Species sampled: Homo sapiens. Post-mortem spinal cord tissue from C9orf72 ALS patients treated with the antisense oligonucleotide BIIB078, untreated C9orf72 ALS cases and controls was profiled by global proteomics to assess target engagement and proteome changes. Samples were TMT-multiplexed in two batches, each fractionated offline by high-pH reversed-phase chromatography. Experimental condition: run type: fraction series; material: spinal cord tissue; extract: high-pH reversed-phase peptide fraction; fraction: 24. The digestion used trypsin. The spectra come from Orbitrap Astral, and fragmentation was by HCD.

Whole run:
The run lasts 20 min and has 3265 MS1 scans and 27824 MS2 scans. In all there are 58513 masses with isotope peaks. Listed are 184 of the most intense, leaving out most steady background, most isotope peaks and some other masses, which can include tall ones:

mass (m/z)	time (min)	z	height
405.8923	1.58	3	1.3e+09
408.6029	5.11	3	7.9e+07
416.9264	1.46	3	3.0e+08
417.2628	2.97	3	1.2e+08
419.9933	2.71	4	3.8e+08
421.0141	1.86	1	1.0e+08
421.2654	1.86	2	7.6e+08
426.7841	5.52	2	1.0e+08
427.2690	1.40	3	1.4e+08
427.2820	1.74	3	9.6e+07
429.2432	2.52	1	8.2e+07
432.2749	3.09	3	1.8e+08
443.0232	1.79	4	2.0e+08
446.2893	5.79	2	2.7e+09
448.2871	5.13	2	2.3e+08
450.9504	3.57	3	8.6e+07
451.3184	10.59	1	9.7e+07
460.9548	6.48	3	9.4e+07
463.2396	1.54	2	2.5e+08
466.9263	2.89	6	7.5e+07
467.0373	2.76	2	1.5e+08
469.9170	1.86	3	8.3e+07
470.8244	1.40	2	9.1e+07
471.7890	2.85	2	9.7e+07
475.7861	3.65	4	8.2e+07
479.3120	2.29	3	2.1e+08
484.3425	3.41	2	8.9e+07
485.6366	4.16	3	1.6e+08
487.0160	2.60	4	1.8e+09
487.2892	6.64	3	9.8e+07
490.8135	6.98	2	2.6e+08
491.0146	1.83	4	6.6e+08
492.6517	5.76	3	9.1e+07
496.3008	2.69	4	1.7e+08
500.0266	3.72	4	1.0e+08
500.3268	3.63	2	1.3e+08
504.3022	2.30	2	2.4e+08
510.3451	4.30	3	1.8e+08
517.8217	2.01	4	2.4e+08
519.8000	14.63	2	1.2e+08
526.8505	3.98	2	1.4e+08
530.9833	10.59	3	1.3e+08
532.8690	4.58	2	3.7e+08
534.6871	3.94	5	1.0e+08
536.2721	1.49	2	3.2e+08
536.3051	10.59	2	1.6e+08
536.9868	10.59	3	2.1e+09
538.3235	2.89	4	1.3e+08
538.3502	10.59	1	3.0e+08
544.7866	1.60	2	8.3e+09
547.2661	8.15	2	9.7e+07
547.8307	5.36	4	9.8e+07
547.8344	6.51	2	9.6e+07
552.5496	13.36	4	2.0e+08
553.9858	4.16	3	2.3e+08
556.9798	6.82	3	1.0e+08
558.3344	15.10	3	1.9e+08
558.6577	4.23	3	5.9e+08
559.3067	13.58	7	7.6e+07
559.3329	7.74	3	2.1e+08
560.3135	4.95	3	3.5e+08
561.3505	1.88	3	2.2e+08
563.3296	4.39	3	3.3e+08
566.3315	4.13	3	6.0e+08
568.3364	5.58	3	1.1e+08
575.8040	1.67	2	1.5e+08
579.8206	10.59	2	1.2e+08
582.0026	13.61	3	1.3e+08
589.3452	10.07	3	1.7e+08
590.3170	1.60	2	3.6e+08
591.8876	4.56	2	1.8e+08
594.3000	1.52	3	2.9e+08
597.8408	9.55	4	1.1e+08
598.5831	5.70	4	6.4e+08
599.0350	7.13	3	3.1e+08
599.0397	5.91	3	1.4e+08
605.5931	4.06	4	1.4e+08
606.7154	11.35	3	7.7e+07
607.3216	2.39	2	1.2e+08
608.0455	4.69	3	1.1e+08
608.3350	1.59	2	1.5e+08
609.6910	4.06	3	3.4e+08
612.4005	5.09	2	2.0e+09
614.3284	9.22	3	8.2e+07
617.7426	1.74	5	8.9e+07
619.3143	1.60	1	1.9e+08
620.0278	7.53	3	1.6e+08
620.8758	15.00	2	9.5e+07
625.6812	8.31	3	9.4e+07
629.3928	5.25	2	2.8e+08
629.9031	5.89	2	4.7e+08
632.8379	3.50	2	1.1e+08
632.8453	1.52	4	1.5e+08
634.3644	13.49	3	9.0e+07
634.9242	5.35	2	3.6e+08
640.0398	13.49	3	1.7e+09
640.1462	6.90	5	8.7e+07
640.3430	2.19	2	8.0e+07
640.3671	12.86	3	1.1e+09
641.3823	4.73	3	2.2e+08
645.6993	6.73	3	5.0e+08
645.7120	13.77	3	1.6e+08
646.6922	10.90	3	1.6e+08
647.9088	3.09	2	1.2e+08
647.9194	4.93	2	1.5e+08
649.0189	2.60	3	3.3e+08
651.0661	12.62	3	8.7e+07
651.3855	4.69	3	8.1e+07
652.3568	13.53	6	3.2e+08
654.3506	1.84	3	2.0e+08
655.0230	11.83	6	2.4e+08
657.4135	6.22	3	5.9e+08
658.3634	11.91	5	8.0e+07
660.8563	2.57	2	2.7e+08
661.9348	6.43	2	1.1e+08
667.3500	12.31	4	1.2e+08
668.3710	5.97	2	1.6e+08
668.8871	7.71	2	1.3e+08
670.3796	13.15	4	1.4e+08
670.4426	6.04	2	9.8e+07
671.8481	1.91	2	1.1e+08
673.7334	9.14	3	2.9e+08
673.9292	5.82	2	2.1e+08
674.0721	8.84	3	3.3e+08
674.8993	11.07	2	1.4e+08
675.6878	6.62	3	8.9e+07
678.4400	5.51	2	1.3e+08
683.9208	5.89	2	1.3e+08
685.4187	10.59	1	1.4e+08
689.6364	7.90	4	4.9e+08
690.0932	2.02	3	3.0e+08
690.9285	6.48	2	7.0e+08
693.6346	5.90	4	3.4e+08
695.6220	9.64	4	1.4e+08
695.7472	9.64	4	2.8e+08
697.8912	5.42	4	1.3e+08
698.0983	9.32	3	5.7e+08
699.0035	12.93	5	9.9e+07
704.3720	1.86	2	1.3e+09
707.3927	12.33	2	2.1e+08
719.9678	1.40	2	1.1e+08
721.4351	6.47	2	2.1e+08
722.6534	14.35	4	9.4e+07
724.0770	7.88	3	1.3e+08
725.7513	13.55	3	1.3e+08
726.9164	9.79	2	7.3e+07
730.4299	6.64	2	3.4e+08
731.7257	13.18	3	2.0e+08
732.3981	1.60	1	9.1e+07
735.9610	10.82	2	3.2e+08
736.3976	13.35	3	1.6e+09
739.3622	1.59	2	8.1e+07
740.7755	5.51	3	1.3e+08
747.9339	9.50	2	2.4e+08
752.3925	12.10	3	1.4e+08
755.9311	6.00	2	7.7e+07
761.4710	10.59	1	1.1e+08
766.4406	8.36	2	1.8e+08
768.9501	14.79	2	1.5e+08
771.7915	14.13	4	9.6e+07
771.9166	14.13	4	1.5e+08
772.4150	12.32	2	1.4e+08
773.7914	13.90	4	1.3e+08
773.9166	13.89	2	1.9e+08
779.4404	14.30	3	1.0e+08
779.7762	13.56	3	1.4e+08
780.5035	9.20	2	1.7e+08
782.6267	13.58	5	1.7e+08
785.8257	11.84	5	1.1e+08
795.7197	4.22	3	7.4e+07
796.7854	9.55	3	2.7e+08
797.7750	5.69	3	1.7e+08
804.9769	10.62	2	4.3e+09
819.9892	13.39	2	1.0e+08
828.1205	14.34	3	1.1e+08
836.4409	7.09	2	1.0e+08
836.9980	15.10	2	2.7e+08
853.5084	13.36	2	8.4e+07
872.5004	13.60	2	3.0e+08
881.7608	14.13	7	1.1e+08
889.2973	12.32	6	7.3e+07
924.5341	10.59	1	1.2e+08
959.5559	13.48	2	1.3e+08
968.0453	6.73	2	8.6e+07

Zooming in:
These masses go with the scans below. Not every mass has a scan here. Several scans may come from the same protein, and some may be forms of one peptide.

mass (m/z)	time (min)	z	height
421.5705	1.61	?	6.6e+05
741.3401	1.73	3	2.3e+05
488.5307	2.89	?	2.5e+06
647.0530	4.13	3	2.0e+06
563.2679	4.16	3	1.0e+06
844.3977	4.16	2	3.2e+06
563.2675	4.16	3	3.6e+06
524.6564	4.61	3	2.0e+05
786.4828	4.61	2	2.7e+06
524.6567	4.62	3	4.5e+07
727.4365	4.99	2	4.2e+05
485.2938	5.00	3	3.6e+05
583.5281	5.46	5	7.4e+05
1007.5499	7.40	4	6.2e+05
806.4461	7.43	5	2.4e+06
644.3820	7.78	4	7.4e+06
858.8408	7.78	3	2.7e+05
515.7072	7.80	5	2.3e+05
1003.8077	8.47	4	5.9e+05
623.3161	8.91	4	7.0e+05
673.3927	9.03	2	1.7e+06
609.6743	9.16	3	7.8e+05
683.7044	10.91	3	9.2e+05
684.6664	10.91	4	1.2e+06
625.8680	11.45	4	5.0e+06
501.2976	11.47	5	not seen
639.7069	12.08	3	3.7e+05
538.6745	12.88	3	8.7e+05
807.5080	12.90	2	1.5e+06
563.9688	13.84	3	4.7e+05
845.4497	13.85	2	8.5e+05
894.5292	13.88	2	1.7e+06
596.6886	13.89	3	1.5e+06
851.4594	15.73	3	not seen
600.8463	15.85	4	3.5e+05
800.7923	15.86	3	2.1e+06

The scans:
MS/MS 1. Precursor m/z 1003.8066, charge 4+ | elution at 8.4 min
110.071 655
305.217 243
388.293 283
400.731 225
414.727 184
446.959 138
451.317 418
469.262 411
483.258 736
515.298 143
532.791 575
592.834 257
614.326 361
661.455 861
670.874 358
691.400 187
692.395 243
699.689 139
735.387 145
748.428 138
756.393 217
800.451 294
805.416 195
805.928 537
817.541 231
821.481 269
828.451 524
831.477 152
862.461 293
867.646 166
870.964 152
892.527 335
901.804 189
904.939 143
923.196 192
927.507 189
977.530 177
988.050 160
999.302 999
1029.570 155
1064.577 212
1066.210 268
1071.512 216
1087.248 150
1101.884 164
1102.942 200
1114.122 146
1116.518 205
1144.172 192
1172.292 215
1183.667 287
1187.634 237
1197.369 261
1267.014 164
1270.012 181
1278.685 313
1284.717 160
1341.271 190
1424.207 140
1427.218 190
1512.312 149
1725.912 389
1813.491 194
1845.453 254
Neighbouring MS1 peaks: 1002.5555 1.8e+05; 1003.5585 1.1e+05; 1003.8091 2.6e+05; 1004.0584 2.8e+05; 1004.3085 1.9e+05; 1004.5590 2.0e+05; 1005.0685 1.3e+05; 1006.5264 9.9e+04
Assignments: {"y1": 451.317, "y3": 661.455, "y4": 821.481, "y5": 892.527, "y6": 1029.570, "y6²⁺": 515.298, "y8": 1183.667, "y9": 1284.717, "y10²⁺": 692.395, "y13": 1725.912, "b4": 691.400, "b5": 828.451, "b5²⁺": 414.727, "b6²⁺": 483.258, "b7": 1064.577, "b7²⁺": 532.791, "b8²⁺": 614.326, "b9²⁺": 670.874, "b10²⁺": 735.387, "b13²⁺": 870.964, "b14²⁺": 927.507, "b27³⁺": 1187.634, "y12-H2O²⁺": 805.928, "b12-H2O²⁺": 805.416, "precursor-NH3⁴⁺": 999.302, "immonium H": 110.071}
Peptide: [+304.2071]-ALSDHHVYLEGTLLK[+304.2071]PNMVTPGHAC[+57.0215]PIK[+304.2071] via the M+1 peak
Assignment confidence: 99%
From: Fructose-bisphosphate aldolase C (ALDOC, P09972)

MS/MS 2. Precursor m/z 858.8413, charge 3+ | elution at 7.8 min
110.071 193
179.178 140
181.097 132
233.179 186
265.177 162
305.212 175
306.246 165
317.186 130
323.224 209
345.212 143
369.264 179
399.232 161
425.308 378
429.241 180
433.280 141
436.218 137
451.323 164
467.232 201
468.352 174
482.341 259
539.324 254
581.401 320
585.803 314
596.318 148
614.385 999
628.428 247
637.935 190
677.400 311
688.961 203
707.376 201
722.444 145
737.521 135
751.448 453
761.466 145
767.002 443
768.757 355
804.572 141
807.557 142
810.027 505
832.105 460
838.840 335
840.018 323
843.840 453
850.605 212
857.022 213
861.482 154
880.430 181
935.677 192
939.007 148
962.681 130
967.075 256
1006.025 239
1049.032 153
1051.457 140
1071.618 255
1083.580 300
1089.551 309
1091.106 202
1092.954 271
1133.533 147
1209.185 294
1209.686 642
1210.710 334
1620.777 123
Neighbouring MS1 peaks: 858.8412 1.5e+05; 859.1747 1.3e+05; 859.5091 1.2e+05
Assignments: {"y1": 451.323, "y2": 614.385, "y3": 751.448, "y8²⁺": 707.376, "b1": 737.521, "b1²⁺": 369.264, "b2": 850.605, "b5²⁺": 581.401, "b6²⁺": 637.935, "immonium H": 110.071}
Peptide: [+304.2071]-K[+304.2071]IIPTLEEYQHYK[+304.2071]
Assignment confidence: 99%
From: a variant or close relative of Heterogeneous nuclear ribonucleoprotein K (HNRNPK, P61978)

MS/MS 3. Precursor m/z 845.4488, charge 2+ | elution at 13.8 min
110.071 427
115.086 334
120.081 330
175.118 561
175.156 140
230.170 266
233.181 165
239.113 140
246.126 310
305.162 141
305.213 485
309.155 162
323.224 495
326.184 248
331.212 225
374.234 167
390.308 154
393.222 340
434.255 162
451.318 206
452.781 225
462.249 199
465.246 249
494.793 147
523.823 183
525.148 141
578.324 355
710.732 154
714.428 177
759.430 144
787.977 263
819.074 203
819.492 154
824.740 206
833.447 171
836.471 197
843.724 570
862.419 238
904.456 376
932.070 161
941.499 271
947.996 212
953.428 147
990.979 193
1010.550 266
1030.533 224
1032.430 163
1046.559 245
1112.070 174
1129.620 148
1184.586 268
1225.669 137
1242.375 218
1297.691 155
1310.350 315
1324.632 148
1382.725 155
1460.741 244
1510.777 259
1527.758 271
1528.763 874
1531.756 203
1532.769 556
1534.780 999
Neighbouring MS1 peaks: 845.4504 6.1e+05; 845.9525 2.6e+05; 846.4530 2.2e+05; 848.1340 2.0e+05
Assignments: {"y1": 175.118, "y3": 393.222, "y10": 1225.669, "b1": 465.246, "b2": 578.324, "b5": 941.499, "b8": 1297.691, "y2-NH3": 305.162, "immonium F": 120.081, "intact tag": 305.213}
Peptide: [+304.2071]-C[+57.0215]LYSLINEAFR
Assignment confidence: 98%
From: Peroxisomal bifunctional enzyme (EHHADH, Q08426)

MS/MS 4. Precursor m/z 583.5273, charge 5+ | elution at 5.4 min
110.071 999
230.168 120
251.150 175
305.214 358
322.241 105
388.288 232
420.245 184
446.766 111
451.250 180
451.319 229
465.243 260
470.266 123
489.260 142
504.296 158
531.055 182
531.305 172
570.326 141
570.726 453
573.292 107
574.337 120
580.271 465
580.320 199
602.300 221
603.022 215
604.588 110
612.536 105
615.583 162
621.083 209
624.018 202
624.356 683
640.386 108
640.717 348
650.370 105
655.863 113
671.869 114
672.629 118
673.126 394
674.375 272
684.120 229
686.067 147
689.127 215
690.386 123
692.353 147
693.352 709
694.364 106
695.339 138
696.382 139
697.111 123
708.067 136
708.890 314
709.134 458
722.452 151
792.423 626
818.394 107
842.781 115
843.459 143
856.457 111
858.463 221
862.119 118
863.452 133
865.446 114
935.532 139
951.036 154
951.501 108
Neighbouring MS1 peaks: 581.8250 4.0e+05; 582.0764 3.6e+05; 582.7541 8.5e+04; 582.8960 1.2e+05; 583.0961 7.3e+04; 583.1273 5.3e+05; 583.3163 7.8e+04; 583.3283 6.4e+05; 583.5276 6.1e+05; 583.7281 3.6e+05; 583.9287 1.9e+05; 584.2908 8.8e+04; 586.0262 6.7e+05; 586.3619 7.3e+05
Assignments: {"y1": 451.319, "y10²⁺": 935.532, "y10³⁺": 624.018, "b1": 420.245, "b2": 580.271, "b3": 693.352, "b4": 792.423, "b5²⁺": 465.243, "precursor-CH4SO⁵⁺": 570.326, "immonium H": 110.071, "intact tag": 305.214, "y10³⁺ isotope": 624.356}
Peptide: [+304.2071]-DC[+57.0215]IVHLC[+57.0215]ISK[+304.2071]PERPM[+15.9949]K[+304.2071] via the M+2 peak
Assignment confidence: 45%
From: cAMP-dependent protein kinase type I-beta regulatory subunit (PRKAR1B, P31321), if the peptide is right

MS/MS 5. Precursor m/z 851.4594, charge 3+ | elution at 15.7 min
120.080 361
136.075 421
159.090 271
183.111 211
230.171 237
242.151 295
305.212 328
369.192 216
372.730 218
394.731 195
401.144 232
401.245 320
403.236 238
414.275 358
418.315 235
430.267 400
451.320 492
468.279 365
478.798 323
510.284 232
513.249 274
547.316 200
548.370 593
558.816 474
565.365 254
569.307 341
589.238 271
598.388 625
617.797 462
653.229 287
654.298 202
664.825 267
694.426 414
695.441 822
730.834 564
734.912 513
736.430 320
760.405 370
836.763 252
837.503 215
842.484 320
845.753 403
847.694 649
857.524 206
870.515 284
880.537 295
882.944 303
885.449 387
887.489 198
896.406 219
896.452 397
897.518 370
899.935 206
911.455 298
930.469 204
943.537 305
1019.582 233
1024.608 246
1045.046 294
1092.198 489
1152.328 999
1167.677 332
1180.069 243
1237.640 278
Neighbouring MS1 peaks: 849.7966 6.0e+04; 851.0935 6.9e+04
Assignments: {"y1": 451.320, "y2": 598.388, "y3": 695.441, "b1": 468.279, "immonium F": 120.080, "immonium Y": 136.075, "immonium W": 159.090, "intact tag": 305.212}
Peptide: [+304.2071]-YWPLYGEDPITFAPFK[+304.2071]
Assignment confidence: 45%
From: Tyrosine-protein phosphatase non-receptor type 12 (PTPN12, Q05209), if the peptide is right

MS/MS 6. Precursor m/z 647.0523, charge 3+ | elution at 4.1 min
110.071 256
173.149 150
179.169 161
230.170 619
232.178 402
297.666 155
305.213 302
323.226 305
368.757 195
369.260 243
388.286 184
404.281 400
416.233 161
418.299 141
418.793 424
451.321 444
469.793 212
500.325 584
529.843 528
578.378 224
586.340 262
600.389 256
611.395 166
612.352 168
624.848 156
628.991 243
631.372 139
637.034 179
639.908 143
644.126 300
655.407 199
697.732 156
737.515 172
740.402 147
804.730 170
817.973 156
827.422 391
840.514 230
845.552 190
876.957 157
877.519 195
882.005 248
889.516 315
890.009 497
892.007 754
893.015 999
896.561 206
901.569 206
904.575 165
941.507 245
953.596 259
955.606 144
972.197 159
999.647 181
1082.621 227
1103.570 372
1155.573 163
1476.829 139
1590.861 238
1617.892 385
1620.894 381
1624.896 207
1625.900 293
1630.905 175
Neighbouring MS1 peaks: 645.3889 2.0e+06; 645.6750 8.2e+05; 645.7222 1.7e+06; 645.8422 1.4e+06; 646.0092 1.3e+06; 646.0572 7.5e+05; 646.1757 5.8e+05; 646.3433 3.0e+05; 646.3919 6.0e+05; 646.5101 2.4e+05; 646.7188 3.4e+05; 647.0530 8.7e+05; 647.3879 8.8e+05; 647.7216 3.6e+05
Assignments: {"y1": 451.321, "y3": 740.402, "y4": 827.422, "y6": 1103.570, "b1": 737.515, "b1²⁺": 369.260, "b2²⁺": 418.793, "b3": 999.647, "b3²⁺": 500.325, "b5²⁺": 600.389, "y2-NH3²⁺": 297.666, "intact tag": 305.213}
Peptide: [+304.2071]-K[+304.2071]VYLSEC[+57.0215]K[+304.2071]
Assignment confidence: 99%
From: Plasminogen (PLG, P00747)

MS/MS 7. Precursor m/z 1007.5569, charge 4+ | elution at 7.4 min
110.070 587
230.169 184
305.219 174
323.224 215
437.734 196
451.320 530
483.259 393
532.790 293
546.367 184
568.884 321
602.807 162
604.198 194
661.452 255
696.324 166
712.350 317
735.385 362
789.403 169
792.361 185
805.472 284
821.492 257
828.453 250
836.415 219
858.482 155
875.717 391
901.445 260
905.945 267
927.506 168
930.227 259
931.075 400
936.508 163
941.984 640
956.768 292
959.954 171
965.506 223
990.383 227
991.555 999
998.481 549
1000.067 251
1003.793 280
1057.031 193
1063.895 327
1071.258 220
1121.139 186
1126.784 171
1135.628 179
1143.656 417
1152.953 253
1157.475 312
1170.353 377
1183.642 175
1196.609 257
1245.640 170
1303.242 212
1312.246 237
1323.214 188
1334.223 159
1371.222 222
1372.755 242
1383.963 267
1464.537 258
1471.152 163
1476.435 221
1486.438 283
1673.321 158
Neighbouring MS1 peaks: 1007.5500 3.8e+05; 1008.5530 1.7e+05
Assignments: {"y1": 451.320, "y3": 661.452, "y4": 821.492, "y8": 1183.642, "b5": 828.453, "b6": 965.506, "b6²⁺": 483.259, "b7²⁺": 532.790, "b10²⁺": 735.385, "b14²⁺": 927.506, "b15²⁺": 1143.656, "y15-NH3²⁺": 1135.628, "precursor-CH4SO⁴⁺": 991.555, "immonium H": 110.070}
Peptide: [+304.2071]-ALSDHHVYLEGTLLK[+304.2071]PNM[+15.9949]VTPGHAC[+57.0215]PIK[+304.2071]
Assignment confidence: 90%
From: Fructose-bisphosphate aldolase C (ALDOC, P09972)

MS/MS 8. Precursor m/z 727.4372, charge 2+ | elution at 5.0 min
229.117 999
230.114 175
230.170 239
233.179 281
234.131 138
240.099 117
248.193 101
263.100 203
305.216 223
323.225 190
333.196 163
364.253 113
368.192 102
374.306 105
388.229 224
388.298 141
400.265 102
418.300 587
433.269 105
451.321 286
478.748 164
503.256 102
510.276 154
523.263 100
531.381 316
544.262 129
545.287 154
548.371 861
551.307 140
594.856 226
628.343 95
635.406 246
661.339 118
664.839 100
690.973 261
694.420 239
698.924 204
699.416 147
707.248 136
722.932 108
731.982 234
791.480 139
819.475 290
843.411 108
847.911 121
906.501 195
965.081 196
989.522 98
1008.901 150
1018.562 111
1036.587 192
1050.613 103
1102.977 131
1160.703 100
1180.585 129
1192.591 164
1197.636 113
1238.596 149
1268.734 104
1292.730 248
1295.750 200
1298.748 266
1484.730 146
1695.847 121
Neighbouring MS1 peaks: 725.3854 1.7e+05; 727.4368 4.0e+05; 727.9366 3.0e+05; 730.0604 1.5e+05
Assignments: {"y1": 451.321, "y2": 548.371, "y3": 635.406, "y6": 1036.587, "b1": 418.300, "b2": 531.381, "b4": 819.475, "b5": 906.501, "y6-H2O": 1018.562, "y6-NH3²⁺": 510.276, "a4": 791.480, "intact tag": 305.216}
Peptide: [+304.2071]-LLQC[+57.0215]SPK[+304.2071]
Assignment confidence: 95%
From: Cyclin-dependent kinase 14 (CDK14, O94921)

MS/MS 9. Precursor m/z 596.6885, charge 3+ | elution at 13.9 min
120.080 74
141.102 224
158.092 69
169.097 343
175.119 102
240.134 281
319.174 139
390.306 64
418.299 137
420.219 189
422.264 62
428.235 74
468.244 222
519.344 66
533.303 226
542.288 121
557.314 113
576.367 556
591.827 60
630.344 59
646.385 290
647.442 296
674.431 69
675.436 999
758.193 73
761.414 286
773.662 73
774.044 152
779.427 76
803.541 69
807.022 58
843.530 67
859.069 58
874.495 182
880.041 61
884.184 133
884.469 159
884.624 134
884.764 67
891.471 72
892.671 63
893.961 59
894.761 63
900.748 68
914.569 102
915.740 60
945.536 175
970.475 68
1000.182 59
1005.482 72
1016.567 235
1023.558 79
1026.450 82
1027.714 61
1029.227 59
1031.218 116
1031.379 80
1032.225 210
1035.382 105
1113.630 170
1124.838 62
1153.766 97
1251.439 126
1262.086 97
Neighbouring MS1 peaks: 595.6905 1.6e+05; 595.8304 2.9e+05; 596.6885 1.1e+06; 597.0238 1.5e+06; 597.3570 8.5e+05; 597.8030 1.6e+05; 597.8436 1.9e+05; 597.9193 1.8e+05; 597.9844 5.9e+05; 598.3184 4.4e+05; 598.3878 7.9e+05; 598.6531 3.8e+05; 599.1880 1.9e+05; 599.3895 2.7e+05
Assignments: {"y1": 175.119, "y3": 319.174, "y4": 420.219, "y5": 533.303, "y6": 646.385, "y7": 761.414, "y8": 874.495, "y9": 945.536, "y10": 1016.567, "y11": 1113.630, "y11²⁺": 557.314, "b1": 418.299, "b2": 519.344, "b3": 576.367, "b4": 675.436, "b6": 843.530, "b7": 914.569, "y1-NH3": 158.092, "a1": 390.306, "a4": 647.442, "int PA-CO": 141.102, "int PA": 169.097, "int PAA": 240.134, "int PAALD": 468.244}
Peptide: [+304.2071]-LTGVPAALDLITSGR
Assignment confidence: 99%
From: Peroxisomal bifunctional enzyme (EHHADH, Q08426)

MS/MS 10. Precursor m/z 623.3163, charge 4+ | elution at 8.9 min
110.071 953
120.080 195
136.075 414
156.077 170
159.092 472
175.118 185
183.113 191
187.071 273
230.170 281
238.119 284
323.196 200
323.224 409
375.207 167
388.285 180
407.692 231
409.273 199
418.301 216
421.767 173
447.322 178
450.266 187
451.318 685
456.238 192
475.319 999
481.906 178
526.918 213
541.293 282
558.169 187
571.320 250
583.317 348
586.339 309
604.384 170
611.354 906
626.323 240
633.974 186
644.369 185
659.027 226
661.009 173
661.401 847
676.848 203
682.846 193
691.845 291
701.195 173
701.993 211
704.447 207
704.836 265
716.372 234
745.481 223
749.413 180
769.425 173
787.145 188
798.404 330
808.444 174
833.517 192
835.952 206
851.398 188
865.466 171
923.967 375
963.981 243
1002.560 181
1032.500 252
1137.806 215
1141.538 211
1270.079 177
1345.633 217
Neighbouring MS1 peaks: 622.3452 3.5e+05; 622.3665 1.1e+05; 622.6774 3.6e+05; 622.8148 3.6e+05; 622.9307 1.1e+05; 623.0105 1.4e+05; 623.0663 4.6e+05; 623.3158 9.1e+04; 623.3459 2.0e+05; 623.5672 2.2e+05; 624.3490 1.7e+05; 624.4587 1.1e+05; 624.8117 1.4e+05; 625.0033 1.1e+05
Assignments: no assignments
Peptide: unidentified

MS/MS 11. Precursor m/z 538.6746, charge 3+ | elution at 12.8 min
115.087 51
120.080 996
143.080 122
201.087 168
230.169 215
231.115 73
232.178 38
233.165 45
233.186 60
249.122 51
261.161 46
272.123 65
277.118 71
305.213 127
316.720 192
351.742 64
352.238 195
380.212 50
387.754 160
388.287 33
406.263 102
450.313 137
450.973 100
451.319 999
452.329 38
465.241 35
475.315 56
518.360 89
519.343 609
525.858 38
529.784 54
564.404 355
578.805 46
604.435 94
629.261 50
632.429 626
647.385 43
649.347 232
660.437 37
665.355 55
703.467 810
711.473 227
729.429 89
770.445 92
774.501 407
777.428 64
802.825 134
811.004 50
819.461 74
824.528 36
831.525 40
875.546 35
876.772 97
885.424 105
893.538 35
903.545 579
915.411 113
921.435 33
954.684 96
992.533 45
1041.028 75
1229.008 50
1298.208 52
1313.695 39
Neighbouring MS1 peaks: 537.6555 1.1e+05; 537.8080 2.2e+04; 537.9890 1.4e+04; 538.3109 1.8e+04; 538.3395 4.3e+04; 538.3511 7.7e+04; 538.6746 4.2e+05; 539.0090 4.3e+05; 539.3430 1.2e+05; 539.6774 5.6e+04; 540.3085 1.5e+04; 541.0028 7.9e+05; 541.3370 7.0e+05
Assignments: {"y1": 451.319, "y2": 564.404, "y3": 711.473, "b1": 406.263, "b2": 519.343, "b3": 632.429, "b4": 703.467, "b5": 774.501, "b6": 903.545, "y5-H2O": 893.538, "a3": 604.435, "a6": 875.546, "int AA-CO": 115.087, "int AA": 143.080, "int AE": 201.087, "int FL-CO": 233.165, "int EF-CO": 249.122, "int FL": 261.161, "int AAE": 272.123, "int EF": 277.118, "immonium F": 120.080, "intact tag": 305.213}
Peptide: [+304.2071]-TLLAAEFLK[+304.2071]
Assignment confidence: 99%
From: T-complex protein 1 subunit eta (CCT7, Q99832)

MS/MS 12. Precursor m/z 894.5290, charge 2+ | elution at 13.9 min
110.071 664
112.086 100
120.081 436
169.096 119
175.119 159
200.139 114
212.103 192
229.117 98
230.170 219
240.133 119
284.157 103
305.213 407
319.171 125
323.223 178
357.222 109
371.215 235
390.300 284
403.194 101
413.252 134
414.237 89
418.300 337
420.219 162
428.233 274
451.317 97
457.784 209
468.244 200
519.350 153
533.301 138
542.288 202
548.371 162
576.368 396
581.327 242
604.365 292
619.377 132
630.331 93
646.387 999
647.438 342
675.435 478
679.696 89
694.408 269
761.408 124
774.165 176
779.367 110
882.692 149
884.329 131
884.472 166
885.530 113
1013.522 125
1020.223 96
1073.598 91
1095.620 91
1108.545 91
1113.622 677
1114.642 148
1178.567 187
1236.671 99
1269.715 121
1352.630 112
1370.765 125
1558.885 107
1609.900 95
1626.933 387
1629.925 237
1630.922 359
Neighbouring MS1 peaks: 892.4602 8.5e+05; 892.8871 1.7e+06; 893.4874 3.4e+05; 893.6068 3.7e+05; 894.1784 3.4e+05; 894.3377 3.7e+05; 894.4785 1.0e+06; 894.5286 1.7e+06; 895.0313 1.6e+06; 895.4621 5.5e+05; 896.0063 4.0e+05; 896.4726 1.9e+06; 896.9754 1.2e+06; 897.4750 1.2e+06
Same neutral mass as scan 9, at another charge and at about the same time. Recurring here: scan 9's b4, y1, y3, y4, y5, y6, y7 and y11.
Assignments: {"y1": 175.119, "y3": 319.171, "y4": 420.219, "y5": 533.301, "y6": 646.387, "y7": 761.408, "y11": 1113.622, "y13": 1269.715, "y14": 1370.765, "b1": 418.300, "b2": 519.350, "b3": 576.368, "b4": 675.435, "y4-NH3": 403.194, "y11-H2O": 1095.620, "a1": 390.300, "a3": 548.371, "a4": 647.438, "precursor-H2O²⁺": 885.530, "int PAA": 240.133, "int PAALD": 468.244, "int PAALDL": 581.327, "immonium R-NH3": 112.086, "intact tag": 305.213}
Peptide: [+304.2071]-LTGVPAALDLITSGR
Assignment confidence: 99%
From: Peroxisomal bifunctional enzyme (EHHADH, Q08426)

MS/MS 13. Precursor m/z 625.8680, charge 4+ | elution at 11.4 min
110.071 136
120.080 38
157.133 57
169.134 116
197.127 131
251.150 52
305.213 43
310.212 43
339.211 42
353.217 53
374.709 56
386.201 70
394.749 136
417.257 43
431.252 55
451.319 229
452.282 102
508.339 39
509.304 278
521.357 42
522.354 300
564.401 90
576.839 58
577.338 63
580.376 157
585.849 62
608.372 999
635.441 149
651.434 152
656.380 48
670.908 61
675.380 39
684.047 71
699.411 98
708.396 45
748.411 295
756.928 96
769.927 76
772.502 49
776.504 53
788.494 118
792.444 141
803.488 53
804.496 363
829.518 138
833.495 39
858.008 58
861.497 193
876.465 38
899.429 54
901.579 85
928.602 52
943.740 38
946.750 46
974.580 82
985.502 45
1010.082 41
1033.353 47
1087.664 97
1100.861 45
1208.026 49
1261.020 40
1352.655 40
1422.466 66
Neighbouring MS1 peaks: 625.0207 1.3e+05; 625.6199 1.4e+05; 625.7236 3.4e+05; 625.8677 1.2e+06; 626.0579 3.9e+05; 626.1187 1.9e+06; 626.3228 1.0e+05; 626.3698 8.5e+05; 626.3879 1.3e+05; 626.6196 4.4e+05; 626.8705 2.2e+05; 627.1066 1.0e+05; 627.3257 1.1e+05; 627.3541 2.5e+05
Assignments: {"y1": 451.319, "y2": 522.354, "y3": 635.441, "y4": 772.502, "y5": 829.518, "y8²⁺": 585.849, "y10²⁺": 670.908, "y11²⁺": 699.411, "y12²⁺": 756.928, "y13²⁺": 792.444, "b1": 452.282, "b2": 509.304, "b3": 608.372, "b5": 804.496, "y8-NH3²⁺": 577.338, "y12-NH3²⁺": 748.411, "a3": 580.376, "int VP-CO": 169.134, "int VP": 197.127, "int HI": 251.150, "int PVI": 310.212, "int GVPV": 353.217, "immonium H": 110.071, "immonium F": 120.080, "intact tag": 305.213}
Peptide: [+304.2071]-FGVPVIADGGIQNVGHIAK[+304.2071]
Assignment confidence: 99%
From: Inosine-5'-monophosphate dehydrogenase 2 (IMPDH2, P12268)

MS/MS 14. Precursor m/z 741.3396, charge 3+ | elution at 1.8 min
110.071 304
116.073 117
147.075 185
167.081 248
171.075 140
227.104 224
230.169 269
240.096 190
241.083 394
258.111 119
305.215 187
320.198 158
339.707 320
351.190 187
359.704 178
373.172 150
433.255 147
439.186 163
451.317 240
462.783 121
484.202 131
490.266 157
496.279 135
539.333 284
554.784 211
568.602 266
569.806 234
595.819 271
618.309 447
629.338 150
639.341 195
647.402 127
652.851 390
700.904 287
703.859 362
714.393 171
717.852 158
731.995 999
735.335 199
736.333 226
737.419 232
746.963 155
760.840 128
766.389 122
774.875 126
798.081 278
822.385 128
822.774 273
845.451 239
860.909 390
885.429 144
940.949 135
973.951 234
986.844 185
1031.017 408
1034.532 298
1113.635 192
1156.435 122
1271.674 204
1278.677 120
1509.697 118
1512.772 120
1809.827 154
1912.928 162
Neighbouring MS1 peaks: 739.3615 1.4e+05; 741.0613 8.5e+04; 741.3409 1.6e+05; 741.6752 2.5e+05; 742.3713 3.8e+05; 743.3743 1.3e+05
Assignments: {"y1": 147.075, "b3²⁺": 359.704, "b7²⁺": 618.309, "b9²⁺": 717.852, "b11²⁺": 774.875, "b13²⁺": 860.909, "b15²⁺": 973.951, "y2-H2O": 258.111, "y4-H2O": 484.202, "b3-NH3²⁺": 351.190, "precursor-H2O³⁺": 735.335, "intact tag": 305.215}
Peptide: [+304.2071]-RPC[+57.0215]PYEQAQGGDGPEEQ
Assignment confidence: 90%
From: Protein unc-93 homolog B1 (UNC93B1, Q9H1C4)

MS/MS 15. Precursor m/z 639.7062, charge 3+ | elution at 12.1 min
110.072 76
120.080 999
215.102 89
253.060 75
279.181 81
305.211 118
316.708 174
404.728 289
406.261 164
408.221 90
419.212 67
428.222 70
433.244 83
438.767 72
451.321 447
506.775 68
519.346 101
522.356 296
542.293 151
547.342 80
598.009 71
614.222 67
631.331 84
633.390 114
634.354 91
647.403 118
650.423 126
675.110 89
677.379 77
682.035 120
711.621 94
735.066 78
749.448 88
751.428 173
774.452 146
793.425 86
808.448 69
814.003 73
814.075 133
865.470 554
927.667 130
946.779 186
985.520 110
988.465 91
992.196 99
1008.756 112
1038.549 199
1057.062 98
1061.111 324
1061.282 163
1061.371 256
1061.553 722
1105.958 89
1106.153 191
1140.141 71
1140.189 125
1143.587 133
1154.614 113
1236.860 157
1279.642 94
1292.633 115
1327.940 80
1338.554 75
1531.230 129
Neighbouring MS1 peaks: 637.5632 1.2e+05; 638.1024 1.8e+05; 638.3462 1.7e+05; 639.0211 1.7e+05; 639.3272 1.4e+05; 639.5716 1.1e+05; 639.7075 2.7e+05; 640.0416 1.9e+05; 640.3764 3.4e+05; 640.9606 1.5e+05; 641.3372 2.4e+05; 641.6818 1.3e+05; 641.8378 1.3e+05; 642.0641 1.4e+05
Assignments: {"y1": 451.321, "y2": 522.356, "b4": 751.428, "b5": 808.448, "b6": 865.470, "b9": 1154.614, "y3-NH3": 633.390, "immonium F": 120.080, "intact tag": 305.211}
Peptide: [+304.2071]-FGELGGFAAIQAK[+304.2071]
Assignment confidence: 99%
From: Ubiquitin carboxyl-terminal hydrolase 24 (USP24, Q9UPU5)

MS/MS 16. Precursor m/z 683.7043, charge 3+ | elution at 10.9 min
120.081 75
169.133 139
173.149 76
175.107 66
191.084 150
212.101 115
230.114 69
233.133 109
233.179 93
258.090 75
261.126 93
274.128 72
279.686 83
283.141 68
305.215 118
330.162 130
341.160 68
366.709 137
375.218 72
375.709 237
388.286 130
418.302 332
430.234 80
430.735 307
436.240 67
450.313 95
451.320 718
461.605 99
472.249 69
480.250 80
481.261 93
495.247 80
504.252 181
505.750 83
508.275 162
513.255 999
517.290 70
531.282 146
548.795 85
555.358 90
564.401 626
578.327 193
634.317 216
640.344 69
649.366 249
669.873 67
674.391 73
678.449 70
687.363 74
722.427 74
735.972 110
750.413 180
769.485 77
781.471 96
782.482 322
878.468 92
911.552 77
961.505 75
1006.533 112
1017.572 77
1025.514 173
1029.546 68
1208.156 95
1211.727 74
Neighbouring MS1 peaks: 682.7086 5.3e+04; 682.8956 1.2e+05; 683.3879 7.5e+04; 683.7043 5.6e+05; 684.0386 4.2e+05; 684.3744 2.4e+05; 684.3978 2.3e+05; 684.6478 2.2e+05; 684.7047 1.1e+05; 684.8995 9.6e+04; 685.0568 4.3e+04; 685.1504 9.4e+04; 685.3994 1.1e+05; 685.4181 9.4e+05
Assignments: {"y1": 451.320, "y2": 564.401, "y4": 782.482, "b1": 418.302, "b2": 578.327, "b3": 649.366, "b4": 750.413, "b5": 878.468, "b6": 1025.514, "b6-CH4SO": 961.505, "intact tag": 305.215}
Peptide: [+304.2071]-IC[+57.0215]ATQM[+15.9949]LESMIK[+304.2071]
Assignment confidence: 99%
From: Pyruvate kinase PKM (PKM, P14618)

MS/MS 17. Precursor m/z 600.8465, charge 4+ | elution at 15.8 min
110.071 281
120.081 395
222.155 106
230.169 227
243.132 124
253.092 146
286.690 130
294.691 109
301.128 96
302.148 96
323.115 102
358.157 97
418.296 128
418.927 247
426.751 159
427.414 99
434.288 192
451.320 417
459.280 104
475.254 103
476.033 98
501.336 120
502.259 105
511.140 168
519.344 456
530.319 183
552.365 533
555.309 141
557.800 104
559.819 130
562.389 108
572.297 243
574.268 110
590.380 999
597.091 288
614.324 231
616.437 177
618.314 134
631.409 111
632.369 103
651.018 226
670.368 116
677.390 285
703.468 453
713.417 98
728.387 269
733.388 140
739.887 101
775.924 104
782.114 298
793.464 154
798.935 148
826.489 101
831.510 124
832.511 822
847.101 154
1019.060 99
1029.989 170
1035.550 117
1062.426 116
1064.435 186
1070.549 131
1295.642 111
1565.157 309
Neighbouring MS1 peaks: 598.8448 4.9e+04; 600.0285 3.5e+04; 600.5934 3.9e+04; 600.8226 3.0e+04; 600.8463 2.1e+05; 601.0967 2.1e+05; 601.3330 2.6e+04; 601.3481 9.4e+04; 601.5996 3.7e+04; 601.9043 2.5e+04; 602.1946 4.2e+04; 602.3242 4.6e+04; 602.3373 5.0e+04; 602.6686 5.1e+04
Assignments: {"y1": 451.320, "y2": 552.365, "y4²⁺": 426.751, "y9²⁺": 728.387, "b1": 418.296, "b2": 519.344, "b3": 590.380, "b4": 703.468, "b5": 832.511, "y1-NH3": 434.288, "y5-H2O²⁺": 475.254, "y10-H2O²⁺": 775.924, "b2-H2O": 501.336, "a3": 562.389, "int IE": 243.132, "int DH": 253.092, "int HY": 301.128, "immonium H": 110.071, "immonium F": 120.081}
Peptide: [+304.2071]-LTAIELFDILDHYTK[+304.2071]
Assignment confidence: 99%
From: 2-hydroxyacylsphingosine 1-beta-galactosyltransferase (UGT8, Q16880)

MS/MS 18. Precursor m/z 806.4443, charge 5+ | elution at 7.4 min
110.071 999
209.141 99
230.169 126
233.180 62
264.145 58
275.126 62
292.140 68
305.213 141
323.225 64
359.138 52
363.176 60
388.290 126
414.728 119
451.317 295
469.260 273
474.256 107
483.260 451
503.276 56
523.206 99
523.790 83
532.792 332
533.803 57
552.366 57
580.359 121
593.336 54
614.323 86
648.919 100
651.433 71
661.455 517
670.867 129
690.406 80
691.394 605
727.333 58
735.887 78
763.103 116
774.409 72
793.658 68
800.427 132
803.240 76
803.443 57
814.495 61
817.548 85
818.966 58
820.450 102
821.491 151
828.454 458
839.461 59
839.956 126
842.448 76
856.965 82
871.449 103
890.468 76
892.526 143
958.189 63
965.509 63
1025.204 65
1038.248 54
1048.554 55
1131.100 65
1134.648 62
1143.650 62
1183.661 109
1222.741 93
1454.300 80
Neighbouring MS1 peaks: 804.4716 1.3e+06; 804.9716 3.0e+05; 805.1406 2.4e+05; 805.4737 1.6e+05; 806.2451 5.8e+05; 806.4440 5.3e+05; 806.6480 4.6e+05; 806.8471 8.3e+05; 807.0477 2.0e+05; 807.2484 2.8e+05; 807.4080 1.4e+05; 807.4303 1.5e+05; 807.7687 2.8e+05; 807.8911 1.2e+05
Assignments: {"y1": 451.317, "y3": 661.455, "y4": 821.491, "y5": 892.526, "y8": 1183.661, "y13²⁺": 871.449, "y15³⁺": 763.103, "b4": 691.394, "b5": 828.454, "b5²⁺": 414.728, "b6": 965.509, "b6²⁺": 483.260, "b7²⁺": 532.792, "b8²⁺": 614.323, "b9²⁺": 670.867, "b15²⁺": 1143.650, "b6-H2O²⁺": 474.256, "b7-H2O²⁺": 523.790, "b15-H2O²⁺": 1134.648, "int HH": 275.126, "int PGH": 292.140, "int PNM[+15.9949]": 359.138, "int PGHA": 363.176, "int PGHAC[+57.0215]": 523.206, "immonium H": 110.071, "intact tag": 305.213}
Peptide: [+304.2071]-ALSDHHVYLEGTLLK[+304.2071]PNM[+15.9949]VTPGHAC[+57.0215]PIK[+304.2071] via the M+1 peak
Assignment confidence: 65%
Also possible: [+304.2071]-ALSDHHVYLEGTLLK[+304.2071]PNMVTP[+15.9949]GHAC[+57.0215]PIK[+304.2071] via the M+1 peak (prob. 10%); [+304.2071]-ALSDHHVYLEGTLLK[+304.2071]P[+15.9949]NMVTPGHAC[+57.0215]PIK[+304.2071] via the M+1 peak (prob. 5%); [+304.2071]-ALSDHHVYLEGTLLK[+304.2071]PN[+0.9840]M[+15.9949]VTPGHAC[+57.0215]PIK[+304.2071] (prob. 5%)
From: Fructose-bisphosphate aldolase C (ALDOC, P09972)

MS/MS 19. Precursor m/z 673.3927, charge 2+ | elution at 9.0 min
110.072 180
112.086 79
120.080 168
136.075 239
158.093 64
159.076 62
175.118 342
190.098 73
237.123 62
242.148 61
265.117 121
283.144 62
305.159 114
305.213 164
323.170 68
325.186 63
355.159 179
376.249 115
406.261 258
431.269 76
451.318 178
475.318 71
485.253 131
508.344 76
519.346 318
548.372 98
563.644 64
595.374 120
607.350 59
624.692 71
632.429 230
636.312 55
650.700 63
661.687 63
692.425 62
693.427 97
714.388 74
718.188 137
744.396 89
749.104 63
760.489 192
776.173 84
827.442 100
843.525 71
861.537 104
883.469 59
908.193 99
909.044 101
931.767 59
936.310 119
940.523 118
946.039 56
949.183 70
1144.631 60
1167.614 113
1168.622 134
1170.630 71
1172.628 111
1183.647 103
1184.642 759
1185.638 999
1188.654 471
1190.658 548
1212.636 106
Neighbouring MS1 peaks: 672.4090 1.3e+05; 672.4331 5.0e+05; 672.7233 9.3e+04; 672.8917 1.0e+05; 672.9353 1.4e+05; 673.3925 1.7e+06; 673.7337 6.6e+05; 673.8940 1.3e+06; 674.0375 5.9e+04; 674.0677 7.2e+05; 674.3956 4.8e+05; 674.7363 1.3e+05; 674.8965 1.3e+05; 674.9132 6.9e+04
Assignments: {"y1": 175.118, "y3": 485.253, "y6": 827.442, "y7": 940.523, "b1": 406.261, "b2": 519.346, "b3": 632.429, "b4": 760.489, "b5": 861.537, "y1-NH3": 158.093, "y2-NH3": 305.159, "b5-H2O": 843.525, "immonium R-NH3": 112.086, "immonium F": 120.080, "immonium Y": 136.075, "intact tag": 305.213}
Peptide: [+304.2071]-TILQTYFR
Assignment confidence: 99%
From: V-type proton ATPase subunit G 1 (ATP6V1G1, O75348)

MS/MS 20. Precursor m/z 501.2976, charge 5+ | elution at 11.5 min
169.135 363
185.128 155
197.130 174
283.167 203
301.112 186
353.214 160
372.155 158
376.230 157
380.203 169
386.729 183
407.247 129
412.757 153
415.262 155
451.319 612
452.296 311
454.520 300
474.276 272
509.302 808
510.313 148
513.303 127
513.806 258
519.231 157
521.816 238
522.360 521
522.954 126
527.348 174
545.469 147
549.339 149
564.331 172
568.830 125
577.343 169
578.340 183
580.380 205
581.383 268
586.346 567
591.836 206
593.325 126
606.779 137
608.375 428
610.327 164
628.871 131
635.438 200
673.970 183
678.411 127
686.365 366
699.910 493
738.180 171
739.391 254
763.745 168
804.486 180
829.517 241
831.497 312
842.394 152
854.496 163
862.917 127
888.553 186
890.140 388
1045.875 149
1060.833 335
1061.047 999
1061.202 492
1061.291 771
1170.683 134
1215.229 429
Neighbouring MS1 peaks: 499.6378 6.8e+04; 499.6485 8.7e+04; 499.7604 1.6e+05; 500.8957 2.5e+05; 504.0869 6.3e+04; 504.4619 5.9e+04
Assignments: {"y1": 451.319, "y2": 522.360, "y3": 635.438, "y5": 829.517, "y5²⁺": 415.262, "y7²⁺": 521.816, "y8": 1170.683, "b2": 509.302, "b3": 608.375, "b5": 804.486, "y7-NH3²⁺": 513.303, "a3": 580.380, "int ADGG": 301.112, "int GVPV": 353.214, "y7-NH3²⁺ isotope": 513.806, "a3 isotope": 581.383}
Peptide: [+304.2071]-FGVPVIADGGIQNVGHIAK[+304.2071] via the M+2 peak
Assignment confidence: 99%
From: Inosine-5'-monophosphate dehydrogenase 2 (IMPDH2, P12268)

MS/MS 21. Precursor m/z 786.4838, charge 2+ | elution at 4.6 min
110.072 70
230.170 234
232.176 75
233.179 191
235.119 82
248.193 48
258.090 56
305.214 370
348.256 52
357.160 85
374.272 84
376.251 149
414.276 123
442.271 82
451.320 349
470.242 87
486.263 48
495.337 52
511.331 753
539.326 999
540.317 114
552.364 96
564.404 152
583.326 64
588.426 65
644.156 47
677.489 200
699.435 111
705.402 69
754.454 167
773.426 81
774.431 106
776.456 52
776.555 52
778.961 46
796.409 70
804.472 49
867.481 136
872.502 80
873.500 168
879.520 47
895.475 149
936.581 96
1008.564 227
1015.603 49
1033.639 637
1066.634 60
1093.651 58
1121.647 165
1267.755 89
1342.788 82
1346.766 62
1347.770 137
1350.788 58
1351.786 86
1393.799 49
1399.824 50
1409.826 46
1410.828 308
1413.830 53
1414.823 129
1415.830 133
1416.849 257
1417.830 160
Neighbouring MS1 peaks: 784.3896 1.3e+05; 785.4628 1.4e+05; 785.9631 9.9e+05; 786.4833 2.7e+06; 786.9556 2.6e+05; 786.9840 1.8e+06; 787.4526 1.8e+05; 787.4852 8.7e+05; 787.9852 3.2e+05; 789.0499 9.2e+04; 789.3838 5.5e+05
Assignments: {"y1": 451.320, "y2": 564.404, "y3": 677.489, "y4": 776.555, "y5": 936.581, "y6": 1033.639, "b2": 539.326, "b4": 796.409, "b5": 895.475, "b6": 1008.564, "b7": 1121.647, "a1": 374.272, "a2": 511.331, "a5": 867.481, "a7": 1093.651, "int HP": 235.119, "int PC[+57.0215]": 258.090, "int PC[+57.0215]V": 357.160, "int PC[+57.0215]VL": 470.242, "int PC[+57.0215]VLL": 583.326, "immonium H": 110.072, "intact tag": 305.214}
Peptide: [+304.2071]-PHPC[+57.0215]VLLK[+304.2071]
Assignment confidence: 99%
From: Copine-6 (CPNE6, O95741)

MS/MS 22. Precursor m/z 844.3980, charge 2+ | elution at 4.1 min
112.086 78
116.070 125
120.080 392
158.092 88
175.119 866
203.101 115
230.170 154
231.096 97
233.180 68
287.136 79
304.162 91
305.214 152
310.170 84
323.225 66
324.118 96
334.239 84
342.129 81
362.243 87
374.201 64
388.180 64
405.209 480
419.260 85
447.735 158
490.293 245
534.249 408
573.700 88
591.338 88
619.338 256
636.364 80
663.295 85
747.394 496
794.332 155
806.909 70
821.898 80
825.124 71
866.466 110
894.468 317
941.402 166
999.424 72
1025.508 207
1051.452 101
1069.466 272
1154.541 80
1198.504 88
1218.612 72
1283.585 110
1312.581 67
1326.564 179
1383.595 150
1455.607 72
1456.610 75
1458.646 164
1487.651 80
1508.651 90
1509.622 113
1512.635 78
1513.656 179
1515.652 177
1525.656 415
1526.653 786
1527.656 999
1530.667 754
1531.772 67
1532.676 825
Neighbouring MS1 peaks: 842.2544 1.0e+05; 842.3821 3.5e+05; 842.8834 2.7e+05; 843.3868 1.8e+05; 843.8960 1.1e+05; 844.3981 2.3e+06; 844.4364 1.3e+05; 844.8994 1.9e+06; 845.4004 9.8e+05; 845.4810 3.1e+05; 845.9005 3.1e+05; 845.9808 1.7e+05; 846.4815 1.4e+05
Assignments: {"y1": 175.119, "y2": 304.162, "y3": 405.209, "y4": 534.249, "y5": 663.295, "y6": 794.332, "y7": 941.402, "y8": 1069.466, "y9": 1198.504, "y11": 1326.564, "b2": 419.260, "b3": 490.293, "b4": 619.338, "b5": 747.394, "b6": 894.468, "b7": 1025.508, "b8": 1154.541, "b9": 1283.585, "b11": 1513.656, "y1-NH3": 158.092, "y2-NH3": 287.136, "y3-NH3": 388.180, "y8-H2O": 1051.452, "a1": 334.239, "a4": 591.338, "a6": 866.466, "int ET-CO": 203.101, "int ET": 231.096, "immonium R-NH3": 112.086, "immonium F": 120.080, "intact tag": 305.214}
Peptide: [+304.2071]-GGAEQFMEETER
Assignment confidence: 99%
From: T-complex protein 1 subunit eta (CCT7, Q99832)

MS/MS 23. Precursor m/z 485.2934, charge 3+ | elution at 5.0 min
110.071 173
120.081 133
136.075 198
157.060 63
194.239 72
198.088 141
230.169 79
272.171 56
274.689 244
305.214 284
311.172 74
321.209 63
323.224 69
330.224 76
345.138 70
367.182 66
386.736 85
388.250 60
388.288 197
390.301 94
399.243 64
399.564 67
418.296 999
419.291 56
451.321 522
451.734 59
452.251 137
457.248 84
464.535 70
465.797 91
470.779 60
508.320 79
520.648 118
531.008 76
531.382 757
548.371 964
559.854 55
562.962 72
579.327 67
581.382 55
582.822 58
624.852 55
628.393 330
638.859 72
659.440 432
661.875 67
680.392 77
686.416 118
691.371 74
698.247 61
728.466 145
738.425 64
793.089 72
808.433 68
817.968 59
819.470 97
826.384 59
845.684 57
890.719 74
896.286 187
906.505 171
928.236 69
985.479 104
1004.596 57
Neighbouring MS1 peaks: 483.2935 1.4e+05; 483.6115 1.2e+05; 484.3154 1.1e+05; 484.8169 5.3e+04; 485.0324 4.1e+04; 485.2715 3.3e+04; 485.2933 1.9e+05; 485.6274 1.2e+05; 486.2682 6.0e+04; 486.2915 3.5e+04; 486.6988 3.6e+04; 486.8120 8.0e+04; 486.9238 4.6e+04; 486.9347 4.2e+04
Same neutral mass as scan 8, at another charge and at about the same time. Shared peaks include that scan's b1, b2, b4, b5, y1 and y2.
Assignments: {"y1": 451.321, "y2": 548.371, "y2²⁺": 274.689, "b1": 418.296, "b2": 531.382, "b3": 659.440, "b4": 819.470, "b5": 906.505, "a1": 390.301, "intact tag": 305.214}
Peptide: [+304.2071]-LLQC[+57.0215]SPK[+304.2071]
Assignment confidence: 99%
From: Cyclin-dependent kinase 14 (CDK14, O94921)

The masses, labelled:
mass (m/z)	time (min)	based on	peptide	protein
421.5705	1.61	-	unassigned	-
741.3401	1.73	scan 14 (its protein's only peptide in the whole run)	[+304.2071]-RPC[+57.0215]PYEQAQGGDGPEEQ	UNC93B1 (rests on one peptide)
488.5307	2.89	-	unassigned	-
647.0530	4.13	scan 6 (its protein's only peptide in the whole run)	[+304.2071]-K[+304.2071]VYLSEC[+57.0215]K[+304.2071]	PLG (rests on one peptide)
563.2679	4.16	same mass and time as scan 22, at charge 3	[+304.2071]-GGAEQFMEETER	CCT7
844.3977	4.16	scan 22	[+304.2071]-GGAEQFMEETER	CCT7
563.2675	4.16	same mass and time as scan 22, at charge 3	[+304.2071]-GGAEQFMEETER	CCT7
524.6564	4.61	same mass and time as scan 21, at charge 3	[+304.2071]-PHPC[+57.0215]VLLK[+304.2071]	CPNE6
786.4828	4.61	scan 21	[+304.2071]-PHPC[+57.0215]VLLK[+304.2071]	CPNE6
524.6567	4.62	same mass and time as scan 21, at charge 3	[+304.2071]-PHPC[+57.0215]VLLK[+304.2071]	CPNE6
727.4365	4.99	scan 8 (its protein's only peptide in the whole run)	[+304.2071]-LLQC[+57.0215]SPK[+304.2071]	CDK14 (rests on one peptide)
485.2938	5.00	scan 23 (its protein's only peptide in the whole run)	[+304.2071]-LLQC[+57.0215]SPK[+304.2071]	CDK14 (rests on one peptide)
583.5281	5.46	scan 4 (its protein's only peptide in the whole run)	[+304.2071]-DC[+57.0215]IVHLC[+57.0215]ISK[+304.2071]PERPM[+15.9949]K[+304.2071] via the M+2 peak (only a guess)	PRKAR1B, if the peptide is right (rests on one peptide)
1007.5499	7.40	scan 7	[+304.2071]-ALSDHHVYLEGTLLK[+304.2071]PNM[+15.9949]VTPGHAC[+57.0215]PIK[+304.2071]	ALDOC
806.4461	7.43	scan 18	[+304.2071]-ALSDHHVYLEGTLLK[+304.2071]PNM[+15.9949]VTPGHAC[+57.0215]PIK[+304.2071] via the M+1 peak (modification uncertain)	ALDOC
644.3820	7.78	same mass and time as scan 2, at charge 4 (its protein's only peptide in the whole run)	[+304.2071]-K[+304.2071]IIPTLEEYQHYK[+304.2071]	a variant or close relative of HNRNPK (rests on one peptide)
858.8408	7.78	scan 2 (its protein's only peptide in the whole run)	[+304.2071]-K[+304.2071]IIPTLEEYQHYK[+304.2071]	a variant or close relative of HNRNPK (rests on one peptide)
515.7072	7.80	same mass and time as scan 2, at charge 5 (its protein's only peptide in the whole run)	[+304.2071]-K[+304.2071]IIPTLEEYQHYK[+304.2071]	a variant or close relative of HNRNPK (rests on one peptide)
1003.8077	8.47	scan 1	[+304.2071]-ALSDHHVYLEGTLLK[+304.2071]PNMVTPGHAC[+57.0215]PIK[+304.2071] via the M+1 peak	ALDOC
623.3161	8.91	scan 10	unassigned	-
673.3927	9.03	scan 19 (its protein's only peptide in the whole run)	[+304.2071]-TILQTYFR	ATP6V1G1 (rests on one peptide)
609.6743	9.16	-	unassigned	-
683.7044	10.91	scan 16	[+304.2071]-IC[+57.0215]ATQM[+15.9949]LESMIK[+304.2071]	PKM
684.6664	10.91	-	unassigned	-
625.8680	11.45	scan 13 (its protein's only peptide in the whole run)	[+304.2071]-FGVPVIADGGIQNVGHIAK[+304.2071]	IMPDH2 (rests on one peptide)
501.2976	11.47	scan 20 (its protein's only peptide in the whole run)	[+304.2071]-FGVPVIADGGIQNVGHIAK[+304.2071] via the M+2 peak	IMPDH2 (rests on one peptide)
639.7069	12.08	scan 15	[+304.2071]-FGELGGFAAIQAK[+304.2071]	USP24
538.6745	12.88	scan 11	[+304.2071]-TLLAAEFLK[+304.2071]	CCT7
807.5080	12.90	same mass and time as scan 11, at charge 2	[+304.2071]-TLLAAEFLK[+304.2071]	CCT7
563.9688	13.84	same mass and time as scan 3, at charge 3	[+304.2071]-C[+57.0215]LYSLINEAFR	EHHADH
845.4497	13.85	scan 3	[+304.2071]-C[+57.0215]LYSLINEAFR	EHHADH
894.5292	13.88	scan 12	[+304.2071]-LTGVPAALDLITSGR	EHHADH
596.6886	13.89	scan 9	[+304.2071]-LTGVPAALDLITSGR	EHHADH
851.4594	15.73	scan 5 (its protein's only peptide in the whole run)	[+304.2071]-YWPLYGEDPITFAPFK[+304.2071] (only a guess)	PTPN12, if the peptide is right (rests on one peptide)
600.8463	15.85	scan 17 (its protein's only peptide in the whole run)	[+304.2071]-LTAIELFDILDHYTK[+304.2071]	UGT8 (rests on one peptide)
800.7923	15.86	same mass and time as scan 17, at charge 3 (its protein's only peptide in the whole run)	[+304.2071]-LTAIELFDILDHYTK[+304.2071]	UGT8 (rests on one peptide)

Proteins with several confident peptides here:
- Scans 3, 9 and 12: 2 peptides of Peroxisomal bifunctional enzyme (EHHADH, Q08426). These scans cover residues 142-156 and 623-633 of its 723 residues.
- Scans 11 and 22: 2 peptides of T-complex protein 1 subunit eta (CCT7, Q99832). These scans cover residues 98-106 and 376-387 of its 543 residues.